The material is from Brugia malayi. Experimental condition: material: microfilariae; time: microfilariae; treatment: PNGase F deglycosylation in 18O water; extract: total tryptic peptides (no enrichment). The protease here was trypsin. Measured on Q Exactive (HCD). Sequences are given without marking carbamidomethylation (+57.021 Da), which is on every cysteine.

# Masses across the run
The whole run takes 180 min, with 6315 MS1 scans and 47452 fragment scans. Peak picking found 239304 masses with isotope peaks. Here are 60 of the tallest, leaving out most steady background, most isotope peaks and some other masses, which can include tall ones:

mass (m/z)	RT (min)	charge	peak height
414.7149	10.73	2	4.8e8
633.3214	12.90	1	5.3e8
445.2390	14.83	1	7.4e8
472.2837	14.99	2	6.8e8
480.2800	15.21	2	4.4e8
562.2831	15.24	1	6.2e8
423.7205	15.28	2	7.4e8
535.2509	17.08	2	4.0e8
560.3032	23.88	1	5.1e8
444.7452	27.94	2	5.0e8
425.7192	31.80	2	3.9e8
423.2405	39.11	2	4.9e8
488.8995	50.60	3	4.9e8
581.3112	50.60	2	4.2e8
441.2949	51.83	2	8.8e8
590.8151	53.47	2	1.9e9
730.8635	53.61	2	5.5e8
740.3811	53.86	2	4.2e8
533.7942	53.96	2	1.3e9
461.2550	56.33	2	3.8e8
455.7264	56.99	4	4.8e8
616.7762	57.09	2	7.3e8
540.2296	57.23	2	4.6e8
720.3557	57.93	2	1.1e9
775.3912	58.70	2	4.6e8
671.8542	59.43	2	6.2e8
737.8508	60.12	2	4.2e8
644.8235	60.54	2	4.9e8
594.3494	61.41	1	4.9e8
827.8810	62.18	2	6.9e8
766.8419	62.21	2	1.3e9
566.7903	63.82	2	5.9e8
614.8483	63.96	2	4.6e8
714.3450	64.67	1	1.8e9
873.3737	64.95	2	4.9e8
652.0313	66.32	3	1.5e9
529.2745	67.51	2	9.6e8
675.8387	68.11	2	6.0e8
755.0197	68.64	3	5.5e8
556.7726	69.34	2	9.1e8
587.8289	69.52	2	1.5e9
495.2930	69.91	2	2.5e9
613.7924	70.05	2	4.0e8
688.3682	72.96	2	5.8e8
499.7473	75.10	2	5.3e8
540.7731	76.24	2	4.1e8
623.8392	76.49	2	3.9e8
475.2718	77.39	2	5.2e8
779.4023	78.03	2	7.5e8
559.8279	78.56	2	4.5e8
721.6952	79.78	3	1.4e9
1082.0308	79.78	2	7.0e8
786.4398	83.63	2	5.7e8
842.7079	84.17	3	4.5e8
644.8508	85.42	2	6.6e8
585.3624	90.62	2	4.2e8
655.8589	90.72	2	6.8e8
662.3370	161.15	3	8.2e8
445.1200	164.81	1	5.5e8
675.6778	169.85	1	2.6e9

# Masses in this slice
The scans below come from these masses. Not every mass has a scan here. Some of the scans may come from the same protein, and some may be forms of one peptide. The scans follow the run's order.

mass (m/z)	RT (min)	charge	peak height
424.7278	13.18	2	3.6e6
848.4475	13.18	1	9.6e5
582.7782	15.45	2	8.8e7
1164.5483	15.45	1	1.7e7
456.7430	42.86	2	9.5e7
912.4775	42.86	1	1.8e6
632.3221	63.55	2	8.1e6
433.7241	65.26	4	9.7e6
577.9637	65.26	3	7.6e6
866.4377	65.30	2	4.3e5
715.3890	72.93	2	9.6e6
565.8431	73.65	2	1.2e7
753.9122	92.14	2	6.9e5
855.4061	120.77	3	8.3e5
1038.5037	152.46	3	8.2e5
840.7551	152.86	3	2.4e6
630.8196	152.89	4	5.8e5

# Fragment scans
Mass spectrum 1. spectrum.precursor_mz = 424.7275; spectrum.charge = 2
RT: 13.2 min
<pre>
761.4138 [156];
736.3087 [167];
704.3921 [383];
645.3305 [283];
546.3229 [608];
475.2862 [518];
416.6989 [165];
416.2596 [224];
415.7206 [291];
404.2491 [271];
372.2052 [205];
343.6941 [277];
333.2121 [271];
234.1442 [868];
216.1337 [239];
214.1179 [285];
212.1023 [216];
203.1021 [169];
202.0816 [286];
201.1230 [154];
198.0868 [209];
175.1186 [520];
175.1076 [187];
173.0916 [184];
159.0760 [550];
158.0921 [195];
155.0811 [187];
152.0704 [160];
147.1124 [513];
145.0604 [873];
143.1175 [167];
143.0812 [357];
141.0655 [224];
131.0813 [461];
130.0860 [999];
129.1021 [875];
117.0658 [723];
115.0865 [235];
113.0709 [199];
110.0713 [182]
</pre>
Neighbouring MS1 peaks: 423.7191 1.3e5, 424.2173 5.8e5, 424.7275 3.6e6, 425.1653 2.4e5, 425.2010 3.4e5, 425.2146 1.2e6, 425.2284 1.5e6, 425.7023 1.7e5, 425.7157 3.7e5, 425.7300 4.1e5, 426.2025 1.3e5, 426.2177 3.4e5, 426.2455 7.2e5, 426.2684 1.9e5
Possible peptides:
1. SGGTAAAVSK (confidence 0.99)
Source protein: ADP/ATP translocase (Bm5459, A0A0I9N461)
Assigned peaks: int. AA-CO at 115.0865, a2 at 117.0658, y1-H2O at 129.1021, y1-NH3 at 130.0860, int. GT-CO at 131.0813, int. GT-H2O at 141.0655, int. AA at 143.0812, b2 at 145.0604, y1 at 147.1124, int. TA-H2O at 155.0811, int. GT at 159.0760, int. TA at 173.0916, b3 at 202.0816, int. AAA at 214.1179, y2-H2O at 216.1337, y2 at 234.1442, y3 at 333.2121, y8-H2O 2+ at 343.6941, y9-H2O 2+ at 372.2052, y4 at 404.2491, prec-H2O 2+ at 415.7206, y5 at 475.2862, y6 at 546.3229, y8 at 704.3921, y9 at 761.4138

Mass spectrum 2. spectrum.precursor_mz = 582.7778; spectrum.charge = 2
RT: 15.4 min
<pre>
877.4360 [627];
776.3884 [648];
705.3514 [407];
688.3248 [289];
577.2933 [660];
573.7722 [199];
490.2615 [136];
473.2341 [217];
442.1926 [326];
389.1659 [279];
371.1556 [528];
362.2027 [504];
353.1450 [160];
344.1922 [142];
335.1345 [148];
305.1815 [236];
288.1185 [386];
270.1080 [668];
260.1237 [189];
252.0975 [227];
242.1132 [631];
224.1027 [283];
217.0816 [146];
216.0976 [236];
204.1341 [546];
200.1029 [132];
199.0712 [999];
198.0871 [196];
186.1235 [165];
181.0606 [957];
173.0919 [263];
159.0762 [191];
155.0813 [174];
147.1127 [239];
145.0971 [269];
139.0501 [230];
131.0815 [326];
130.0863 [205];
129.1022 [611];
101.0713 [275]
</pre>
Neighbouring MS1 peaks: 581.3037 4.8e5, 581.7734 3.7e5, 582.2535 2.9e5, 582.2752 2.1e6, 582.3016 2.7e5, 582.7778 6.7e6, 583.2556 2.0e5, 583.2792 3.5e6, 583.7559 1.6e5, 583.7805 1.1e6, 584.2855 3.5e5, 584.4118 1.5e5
Possible peptides:
1. [Acetyl]-SSATAQSQGTGK (confidence 0.99)
Source protein: ADP/ATP translocase (Bm5459, A0A0I9N461)
Assigned peaks: Imm-Q at 101.0713, y1-H2O at 129.1022, y1-NH3 at 130.0863, int. SA-CO at 131.0815, int. AT-CO at 145.0971, y1 at 147.1127, int. AT-H2O at 155.0813, int. SA at 159.0762, int. AT at 173.0919, y2-H2O at 186.1235, int. QS-H2O at 198.0871, b2-H2O at 199.0712, int. AQ at 200.1029, y2 at 204.1341, int. QS at 216.0976, b2 at 217.0816, a3 at 260.1237, b3-H2O at 270.1080, b3 at 288.1185, y3 at 305.1815, y4-H2O at 344.1922, y4 at 362.2027, b4-H2O at 371.1556, b4 at 389.1659, b5-H2O at 442.1926, y5-NH3 at 473.2341, y5 at 490.2615, prec-H2O 2+ at 573.7722, y6 at 577.2933, y7-NH3 at 688.3248, y7 at 705.3514, y8 at 776.3884, y9 at 877.4360

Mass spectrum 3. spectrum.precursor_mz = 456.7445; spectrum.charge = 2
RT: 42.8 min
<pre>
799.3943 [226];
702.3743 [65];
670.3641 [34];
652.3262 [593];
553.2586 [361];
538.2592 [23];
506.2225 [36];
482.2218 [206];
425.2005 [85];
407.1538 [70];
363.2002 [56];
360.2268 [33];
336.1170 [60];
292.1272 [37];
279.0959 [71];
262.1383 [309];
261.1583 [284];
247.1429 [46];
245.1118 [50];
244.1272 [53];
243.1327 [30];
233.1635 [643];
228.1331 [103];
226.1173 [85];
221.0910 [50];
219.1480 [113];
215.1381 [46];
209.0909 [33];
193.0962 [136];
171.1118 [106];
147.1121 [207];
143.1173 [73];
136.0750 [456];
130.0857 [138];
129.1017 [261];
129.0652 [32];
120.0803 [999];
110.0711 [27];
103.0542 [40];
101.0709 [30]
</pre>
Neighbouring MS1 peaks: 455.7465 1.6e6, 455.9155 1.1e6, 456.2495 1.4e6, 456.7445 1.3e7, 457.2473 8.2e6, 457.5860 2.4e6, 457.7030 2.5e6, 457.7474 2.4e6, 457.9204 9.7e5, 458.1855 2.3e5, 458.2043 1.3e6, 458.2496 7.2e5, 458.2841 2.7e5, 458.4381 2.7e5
Possible peptides:
1. IFVAGYDK (confidence 0.99)
Source protein: ADP/ATP translocase (Bm5459, A0A0I9N461)
Assigned peaks: int. AG-CO at 101.0709, Imm-F at 120.0803, int. AG at 129.0652, y1-H2O at 129.1017, y1-NH3 at 130.0857, Imm-Y at 136.0750, int. VA-CO at 143.1173, y1 at 147.1121, int. VA at 171.1118, int. GY-CO at 193.0962, int. FV-CO at 219.1480, int. GY at 221.0910, int. VAG at 228.1331, a2 at 233.1635, y2-H2O at 244.1272, y2-NH3 at 245.1118, int. FV at 247.1429, b2 at 261.1583, y2 at 262.1383, int. YD at 279.0959, int. AGY at 292.1272, int. GYD at 336.1170, b3 at 360.2268, int. AGYD at 407.1538, y3 at 425.2005, y4 at 482.2218, y5 at 553.2586, y6 at 652.3262, y7 at 799.3943

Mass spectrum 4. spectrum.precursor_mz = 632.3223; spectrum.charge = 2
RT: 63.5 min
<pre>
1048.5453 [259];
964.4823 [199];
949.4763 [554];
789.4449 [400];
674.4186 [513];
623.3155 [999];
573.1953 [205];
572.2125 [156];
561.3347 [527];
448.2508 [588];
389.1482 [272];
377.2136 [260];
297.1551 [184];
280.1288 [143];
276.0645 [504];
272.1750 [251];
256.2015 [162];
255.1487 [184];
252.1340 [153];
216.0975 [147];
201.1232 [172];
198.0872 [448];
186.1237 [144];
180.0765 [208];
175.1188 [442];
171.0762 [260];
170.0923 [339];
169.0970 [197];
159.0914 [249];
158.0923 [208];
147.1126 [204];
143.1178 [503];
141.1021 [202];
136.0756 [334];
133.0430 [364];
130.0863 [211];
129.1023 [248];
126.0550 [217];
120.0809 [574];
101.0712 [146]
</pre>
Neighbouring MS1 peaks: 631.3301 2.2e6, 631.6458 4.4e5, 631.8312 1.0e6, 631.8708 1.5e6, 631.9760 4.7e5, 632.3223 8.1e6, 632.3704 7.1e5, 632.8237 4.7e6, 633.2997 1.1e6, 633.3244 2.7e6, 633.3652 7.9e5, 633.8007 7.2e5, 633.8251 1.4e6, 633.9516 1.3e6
Possible peptides:
1. QSVCDLLATTR (confidence 0.99)
Source protein: BMA-TLN-1, isoform a (bma-tln-1, A0A0J9Y905)
Assigned peaks: a1 at 101.0712, Imm-C(cam) at 133.0430, y1-NH3 at 158.0923, y1 at 175.1188, b2-H2O at 198.0872, b2 at 216.0975, int. CD at 276.0645, b3-H2O at 297.1551, y3 at 377.2136, int. CDL at 389.1482, y4 at 448.2508, y5 at 561.3347, b5-H2O at 572.2125, b5-NH3 at 573.1953, prec-H2O 2+ at 623.3155, y6 at 674.4186, y7 at 789.4449, y8 at 949.4763, y9 at 1048.5453

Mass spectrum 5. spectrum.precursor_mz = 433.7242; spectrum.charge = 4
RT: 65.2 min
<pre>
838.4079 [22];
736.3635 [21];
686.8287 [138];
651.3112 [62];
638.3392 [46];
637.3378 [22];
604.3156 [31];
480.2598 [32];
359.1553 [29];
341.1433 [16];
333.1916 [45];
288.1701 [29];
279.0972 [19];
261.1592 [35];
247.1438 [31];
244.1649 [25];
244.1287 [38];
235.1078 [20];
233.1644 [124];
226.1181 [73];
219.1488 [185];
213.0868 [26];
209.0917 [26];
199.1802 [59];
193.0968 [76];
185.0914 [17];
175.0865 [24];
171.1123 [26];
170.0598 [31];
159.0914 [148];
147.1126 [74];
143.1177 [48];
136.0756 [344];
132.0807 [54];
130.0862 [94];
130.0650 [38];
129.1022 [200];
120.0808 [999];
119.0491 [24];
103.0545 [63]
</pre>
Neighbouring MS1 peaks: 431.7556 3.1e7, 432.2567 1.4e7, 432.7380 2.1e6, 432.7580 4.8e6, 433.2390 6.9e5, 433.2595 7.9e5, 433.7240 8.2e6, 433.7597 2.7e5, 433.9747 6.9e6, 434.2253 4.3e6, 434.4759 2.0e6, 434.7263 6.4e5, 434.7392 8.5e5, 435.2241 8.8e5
Possible peptides:
1. IFVAGYDKDKDFWK (confidence 0.99)
Source protein: ADP/ATP translocase (Bm5459, A0A0I9N461)
Assigned peaks: Imm-F at 120.0808, y1-H2O at 129.1022, y1-NH3 at 130.0862, Imm-Y at 136.0756, int. VA-CO at 143.1177, y1 at 147.1126, Imm-W at 159.0914, int. VA at 171.1123, int. FV-CO at 219.1488, a2 at 233.1644, int. DK at 244.1287, int. FV at 247.1438, b2 at 261.1592, int. YD at 279.0972, y2 at 333.1916, int. DKD at 359.1553, y3 at 480.2598, y10 2+ at 651.3112, y11 2+ at 686.8287, y12 2+ at 736.3635, y6 at 838.4079

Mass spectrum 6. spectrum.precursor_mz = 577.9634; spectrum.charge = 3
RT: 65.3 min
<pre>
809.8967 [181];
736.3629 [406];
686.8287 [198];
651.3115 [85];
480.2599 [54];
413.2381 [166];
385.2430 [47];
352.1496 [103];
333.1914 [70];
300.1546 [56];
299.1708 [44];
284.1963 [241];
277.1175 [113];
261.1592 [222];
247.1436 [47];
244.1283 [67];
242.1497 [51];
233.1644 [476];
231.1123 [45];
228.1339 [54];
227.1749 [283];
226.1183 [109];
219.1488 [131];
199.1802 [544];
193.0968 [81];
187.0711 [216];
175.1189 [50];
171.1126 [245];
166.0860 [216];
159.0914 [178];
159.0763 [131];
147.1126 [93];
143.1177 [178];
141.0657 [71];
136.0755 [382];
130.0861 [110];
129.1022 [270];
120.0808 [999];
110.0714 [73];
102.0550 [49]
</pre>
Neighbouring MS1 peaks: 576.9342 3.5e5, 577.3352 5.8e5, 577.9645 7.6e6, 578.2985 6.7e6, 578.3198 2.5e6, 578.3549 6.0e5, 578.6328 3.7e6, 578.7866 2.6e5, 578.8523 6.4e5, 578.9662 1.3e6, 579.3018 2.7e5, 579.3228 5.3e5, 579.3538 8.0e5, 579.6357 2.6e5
The same neutral mass as scan 5, in a different charge state and at about the same time. Recurring here: scan 5's b2, y1, y2, y3, y10 2+, y11 2+ and y12 2+.
Possible peptides:
1. IFVAGYDKDKDFWK (confidence 0.99)
Source protein: ADP/ATP translocase (Bm5459, A0A0I9N461)
Assigned peaks: Imm-F at 120.0808, y1-H2O at 129.1022, y1-NH3 at 130.0861, Imm-Y at 136.0755, int. VA-CO at 143.1177, y1 at 147.1126, Imm-W at 159.0914, int. VA at 171.1126, int. FV-CO at 219.1488, int. VAG at 228.1339, a2 at 233.1644, int. DK at 244.1283, int. FV at 247.1436, b2 at 261.1592, y2 at 333.1914, y3 at 480.2599, y10 2+ at 651.3115, y11 2+ at 686.8287, y12 2+ at 736.3629, y13 2+ at 809.8967

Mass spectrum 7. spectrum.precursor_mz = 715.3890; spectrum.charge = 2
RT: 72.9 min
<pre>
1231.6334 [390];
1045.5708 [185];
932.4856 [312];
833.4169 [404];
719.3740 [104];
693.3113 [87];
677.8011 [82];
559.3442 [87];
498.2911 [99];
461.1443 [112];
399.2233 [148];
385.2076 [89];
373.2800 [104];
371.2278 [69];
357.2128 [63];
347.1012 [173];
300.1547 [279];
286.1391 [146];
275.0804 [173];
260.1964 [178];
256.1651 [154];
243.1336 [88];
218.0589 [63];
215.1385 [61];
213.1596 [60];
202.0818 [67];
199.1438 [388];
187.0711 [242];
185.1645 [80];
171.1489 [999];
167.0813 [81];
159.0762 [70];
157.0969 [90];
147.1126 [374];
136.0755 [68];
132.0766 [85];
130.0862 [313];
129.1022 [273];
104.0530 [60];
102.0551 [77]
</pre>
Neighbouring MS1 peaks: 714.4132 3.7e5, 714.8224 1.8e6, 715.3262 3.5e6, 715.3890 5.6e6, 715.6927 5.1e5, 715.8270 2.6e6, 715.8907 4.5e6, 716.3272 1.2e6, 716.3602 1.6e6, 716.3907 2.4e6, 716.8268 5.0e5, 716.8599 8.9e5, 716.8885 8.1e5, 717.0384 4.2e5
Possible peptides:
1. VVGELVNCGELLK (confidence 0.99)
Source protein: BMA-TLN-1, isoform a (bma-tln-1, A0A0J9Y905)
Assigned peaks: Imm-E at 102.0551, y1-H2O at 129.1022, y1-NH3 at 130.0862, y1 at 147.1126, int. VG at 157.0969, int. GE-CO at 159.0762, a2 at 171.1489, int. LV-CO at 185.1645, int. GE at 187.0711, b2 at 199.1438, int. LV at 213.1596, int. EL-CO at 215.1385, int. CG at 218.0589, int. EL at 243.1336, b3 at 256.1651, y2 at 260.1964, int. NC at 275.0804, int. VGE at 286.1391, int. GEL at 300.1547, int. CGE at 347.1012, a4 at 357.2128, y3 at 373.2800, b4 at 385.2076, int. VGEL at 399.2233, int. NCGE at 461.1443, b5 at 498.2911, y5 at 559.3442, y6 at 719.3740, y7 at 833.4169, y8 at 932.4856, y9 at 1045.5708, y11 at 1231.6334

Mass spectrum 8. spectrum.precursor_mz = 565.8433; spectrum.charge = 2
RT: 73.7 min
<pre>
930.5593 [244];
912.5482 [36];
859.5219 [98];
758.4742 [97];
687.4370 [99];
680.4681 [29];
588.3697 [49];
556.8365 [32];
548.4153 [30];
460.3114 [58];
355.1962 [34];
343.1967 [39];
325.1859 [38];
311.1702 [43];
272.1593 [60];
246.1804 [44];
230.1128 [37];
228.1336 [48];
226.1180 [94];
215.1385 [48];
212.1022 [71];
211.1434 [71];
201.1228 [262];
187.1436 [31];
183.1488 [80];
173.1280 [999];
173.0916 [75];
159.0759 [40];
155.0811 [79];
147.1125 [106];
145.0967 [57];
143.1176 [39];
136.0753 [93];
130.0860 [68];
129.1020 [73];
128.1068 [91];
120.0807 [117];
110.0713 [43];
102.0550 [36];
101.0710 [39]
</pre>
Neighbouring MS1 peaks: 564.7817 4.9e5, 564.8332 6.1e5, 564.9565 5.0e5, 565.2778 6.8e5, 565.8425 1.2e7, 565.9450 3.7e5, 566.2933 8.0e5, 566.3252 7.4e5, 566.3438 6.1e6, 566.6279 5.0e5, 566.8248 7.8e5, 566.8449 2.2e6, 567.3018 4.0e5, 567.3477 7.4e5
Possible peptides:
1. SIATAVQTLVK (confidence 0.99)
Source protein: BMA-TLN-1, isoform a (bma-tln-1, A0A0J9Y905)
Assigned peaks: Imm-Q at 101.0710, y1-H2O at 129.1020, y1-NH3 at 130.0860, int. AT-CO at 145.0967, y1 at 147.1125, int. AT-H2O at 155.0811, int. AT at 173.0916, a2 at 173.1280, int. TL-CO at 187.1436, b2 at 201.1228, int. QT-H2O at 212.1022, int. TL at 215.1385, int. VQ at 228.1336, int. QT at 230.1128, y2 at 246.1804, b3 at 272.1593, int. QTL-H2O at 325.1859, int. QTL at 343.1967, b4-H2O at 355.1962, y4 at 460.3114, prec-H2O 2+ at 556.8365, y5 at 588.3697, y6 at 687.4370, y7 at 758.4742, y8 at 859.5219, y9-H2O at 912.5482, y9 at 930.5593

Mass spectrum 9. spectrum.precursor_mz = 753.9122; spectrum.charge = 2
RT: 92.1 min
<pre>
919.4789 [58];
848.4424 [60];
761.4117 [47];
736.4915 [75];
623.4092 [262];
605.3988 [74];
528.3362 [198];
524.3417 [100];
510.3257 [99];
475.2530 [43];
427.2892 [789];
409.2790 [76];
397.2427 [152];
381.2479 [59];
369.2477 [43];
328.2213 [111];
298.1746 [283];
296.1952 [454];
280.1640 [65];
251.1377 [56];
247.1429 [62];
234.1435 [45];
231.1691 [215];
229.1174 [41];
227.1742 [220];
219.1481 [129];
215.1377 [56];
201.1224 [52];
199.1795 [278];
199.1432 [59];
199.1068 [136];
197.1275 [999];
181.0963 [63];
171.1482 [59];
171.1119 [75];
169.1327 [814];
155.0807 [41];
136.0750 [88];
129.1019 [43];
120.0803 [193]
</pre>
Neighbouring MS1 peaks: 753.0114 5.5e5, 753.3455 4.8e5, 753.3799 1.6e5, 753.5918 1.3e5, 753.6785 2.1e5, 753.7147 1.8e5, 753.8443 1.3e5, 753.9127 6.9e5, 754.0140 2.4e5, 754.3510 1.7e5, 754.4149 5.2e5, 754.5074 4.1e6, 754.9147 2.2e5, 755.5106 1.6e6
Possible peptides:
1. FVIDLASGGTAAAVSK (confidence 0.90)
Source protein: ADP/ATP translocase (Bm5459, A0A0I9N461)
Assigned peaks: Imm-F at 120.0803, y1-H2O at 129.1019, a2 at 219.1481, y2 at 234.1435, b2 at 247.1429, b4 at 475.2530, y9 at 761.4117, y10 at 848.4424, y11 at 919.4789

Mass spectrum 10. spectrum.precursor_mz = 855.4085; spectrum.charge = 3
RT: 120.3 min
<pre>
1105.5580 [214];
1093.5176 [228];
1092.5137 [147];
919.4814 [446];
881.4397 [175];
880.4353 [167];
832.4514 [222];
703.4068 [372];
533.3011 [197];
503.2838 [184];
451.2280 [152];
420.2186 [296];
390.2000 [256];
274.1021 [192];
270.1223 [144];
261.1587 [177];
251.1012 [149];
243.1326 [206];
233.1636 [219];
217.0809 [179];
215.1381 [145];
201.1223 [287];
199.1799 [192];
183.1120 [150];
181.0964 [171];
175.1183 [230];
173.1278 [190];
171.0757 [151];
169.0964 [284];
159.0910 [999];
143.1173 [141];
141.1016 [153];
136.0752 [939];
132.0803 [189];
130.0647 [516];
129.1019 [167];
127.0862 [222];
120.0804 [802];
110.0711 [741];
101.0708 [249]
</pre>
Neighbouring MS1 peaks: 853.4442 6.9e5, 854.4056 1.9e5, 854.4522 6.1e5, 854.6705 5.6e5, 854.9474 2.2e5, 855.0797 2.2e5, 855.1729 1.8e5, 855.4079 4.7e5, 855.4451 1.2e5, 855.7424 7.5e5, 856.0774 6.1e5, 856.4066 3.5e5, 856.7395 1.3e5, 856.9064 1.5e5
Possible peptides:
1. LEAHPAFATDDYQWSEGLISASR (confidence 0.90)
Source protein: BMA-TLN-1, isoform a (bma-tln-1, A0A0J9Y905)
Assigned peaks: Imm-Q at 101.0708, Imm-H at 110.0711, Imm-F at 120.0804, Imm-Y at 136.0752, int. PA-CO at 141.1016, Imm-W at 159.0910, int. PA at 169.0964, int. IS-CO at 173.1278, y1 at 175.1183, int. IS-H2O at 183.1120, int. IS at 201.1223, a2 at 215.1381, int. TD at 217.0809, b2 at 243.1326, int. SEG at 274.1021, y4 at 420.2186, b4 at 451.2280, y5 at 533.3011, y7 at 703.4068, y8 at 832.4514, y9 at 919.4814, y10 at 1105.5580

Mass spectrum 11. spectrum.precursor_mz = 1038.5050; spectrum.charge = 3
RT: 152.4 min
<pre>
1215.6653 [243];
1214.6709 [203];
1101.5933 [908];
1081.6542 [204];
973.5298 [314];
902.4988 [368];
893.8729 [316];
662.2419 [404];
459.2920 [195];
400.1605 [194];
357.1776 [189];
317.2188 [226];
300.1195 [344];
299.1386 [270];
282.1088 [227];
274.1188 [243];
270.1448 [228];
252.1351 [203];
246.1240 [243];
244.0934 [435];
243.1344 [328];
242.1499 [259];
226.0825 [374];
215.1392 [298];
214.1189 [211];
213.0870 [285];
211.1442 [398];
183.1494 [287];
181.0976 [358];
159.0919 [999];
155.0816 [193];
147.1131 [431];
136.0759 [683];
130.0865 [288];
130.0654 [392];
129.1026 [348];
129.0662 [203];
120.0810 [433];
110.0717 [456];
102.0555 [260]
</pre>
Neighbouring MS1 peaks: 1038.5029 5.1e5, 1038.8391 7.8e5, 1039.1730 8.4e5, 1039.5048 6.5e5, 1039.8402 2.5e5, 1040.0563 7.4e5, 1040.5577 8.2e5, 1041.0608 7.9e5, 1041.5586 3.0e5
Possible peptides:
1. GDSWTDPSDPTAIAENELIGAANSIEAAAVK (confidence 0.90)
Source protein: BMA-TLN-1, isoform a (bma-tln-1, A0A0J9Y905)
Assigned peaks: Imm-E at 102.0555, y1-H2O at 129.1026, y1-NH3 at 130.0865, y1 at 147.1131, Imm-W at 159.0919, int. AAA at 214.1189, int. IGA at 242.1499, int. PTA-H2O at 252.1351, int. PTA at 270.1448, int. DPS-H2O at 282.1088, int. DPS at 300.1195, y3 at 317.2188, int. NEL at 357.1776, y5 at 459.2920, b6 at 662.2419, y9 at 902.4988, y10 at 973.5298, y12 at 1101.5933, y13 at 1214.6709, y13 isotope at 1215.6653

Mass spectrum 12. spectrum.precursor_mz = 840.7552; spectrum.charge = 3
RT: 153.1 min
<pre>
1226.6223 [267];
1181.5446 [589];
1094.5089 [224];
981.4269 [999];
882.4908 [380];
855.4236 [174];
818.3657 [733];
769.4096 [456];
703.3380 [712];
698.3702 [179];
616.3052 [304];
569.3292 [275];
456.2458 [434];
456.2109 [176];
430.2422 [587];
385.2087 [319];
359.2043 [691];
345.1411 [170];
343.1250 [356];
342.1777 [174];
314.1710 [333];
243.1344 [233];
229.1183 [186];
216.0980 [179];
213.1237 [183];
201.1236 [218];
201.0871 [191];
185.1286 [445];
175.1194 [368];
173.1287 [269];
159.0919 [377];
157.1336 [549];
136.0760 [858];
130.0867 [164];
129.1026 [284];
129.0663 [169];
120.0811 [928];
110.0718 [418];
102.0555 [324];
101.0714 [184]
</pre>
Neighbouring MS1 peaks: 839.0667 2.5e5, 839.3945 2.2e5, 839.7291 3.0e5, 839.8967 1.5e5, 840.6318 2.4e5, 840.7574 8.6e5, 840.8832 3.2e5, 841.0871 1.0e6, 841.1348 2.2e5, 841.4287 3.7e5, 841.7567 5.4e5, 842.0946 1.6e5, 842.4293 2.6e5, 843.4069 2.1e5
Possible peptides:
1. ALEAAIEAISQEISLYDSGEAPSR (confidence 0.99)
Source protein: BMA-TLN-1, isoform a (bma-tln-1, A0A0J9Y905)
Assigned peaks: Imm-Q at 101.0714, Imm-E at 102.0555, Imm-Y at 136.0760, a2 at 157.1336, int. IS-CO at 173.1287, y1 at 175.1194, b2 at 185.1286, int. EA at 201.0871, int. IS at 201.1236, int. SQ at 216.0980, int. LE at 243.1344, b3 at 314.1710, y3-NH3 at 342.1777, int. SQE at 345.1411, y3 at 359.2043, b4 at 385.2087, y4 at 430.2422, b5 at 456.2458, b6 at 569.3292, y6 at 616.3052, b7 at 698.3702, y7 at 703.3380, b8 at 769.4096, y8 at 818.3657, b9 at 882.4908, y9 at 981.4269, y10 at 1094.5089, y11 at 1181.5446, b12 at 1226.6223

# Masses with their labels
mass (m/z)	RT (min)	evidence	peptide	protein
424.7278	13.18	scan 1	SGGTAAAVSK	ADP/ATP translocase (A0A0I9N461)
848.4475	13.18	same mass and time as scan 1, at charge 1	SGGTAAAVSK	ADP/ATP translocase (A0A0I9N461)
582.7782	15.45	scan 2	[Acetyl]-SSATAQSQGTGK	ADP/ATP translocase (A0A0I9N461)
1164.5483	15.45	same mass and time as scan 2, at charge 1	[Acetyl]-SSATAQSQGTGK	ADP/ATP translocase (A0A0I9N461)
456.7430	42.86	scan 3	IFVAGYDK	ADP/ATP translocase (A0A0I9N461)
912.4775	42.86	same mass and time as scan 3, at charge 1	IFVAGYDK	ADP/ATP translocase (A0A0I9N461)
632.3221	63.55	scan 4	QSVCDLLATTR	bma-tln-1
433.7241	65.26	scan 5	IFVAGYDKDKDFWK	ADP/ATP translocase (A0A0I9N461)
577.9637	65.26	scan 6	IFVAGYDKDKDFWK	ADP/ATP translocase (A0A0I9N461)
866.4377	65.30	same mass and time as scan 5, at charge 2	IFVAGYDKDKDFWK	ADP/ATP translocase (A0A0I9N461)
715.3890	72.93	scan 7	VVGELVNCGELLK	bma-tln-1
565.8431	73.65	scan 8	SIATAVQTLVK	bma-tln-1
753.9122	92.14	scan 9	FVIDLASGGTAAAVSK	ADP/ATP translocase (A0A0I9N461)
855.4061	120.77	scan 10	LEAHPAFATDDYQWSEGLISASR	bma-tln-1
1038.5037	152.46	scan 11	GDSWTDPSDPTAIAENELIGAANSIEAAAVK	bma-tln-1
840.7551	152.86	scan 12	ALEAAIEAISQEISLYDSGEAPSR	bma-tln-1
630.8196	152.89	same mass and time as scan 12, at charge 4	ALEAAIEAISQEISLYDSGEAPSR	bma-tln-1

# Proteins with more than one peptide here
- Scans 1, 2, 3, 5, 6 and 9: 5 peptides of ADP/ATP translocase (Bm5459, A0A0I9N461). These scans cover residues 2-13, 27-42 and 117-130 of its 315 residues.
- Scans 4, 7, 8, 10, 11 and 12: 6 peptides of BMA-TLN-1, isoform a (bma-tln-1, A0A0J9Y905). These scans cover residues 2150-2173, 2216-2226, 2285-2328, 2356-2366 and 2381-2403 of its 2542 residues.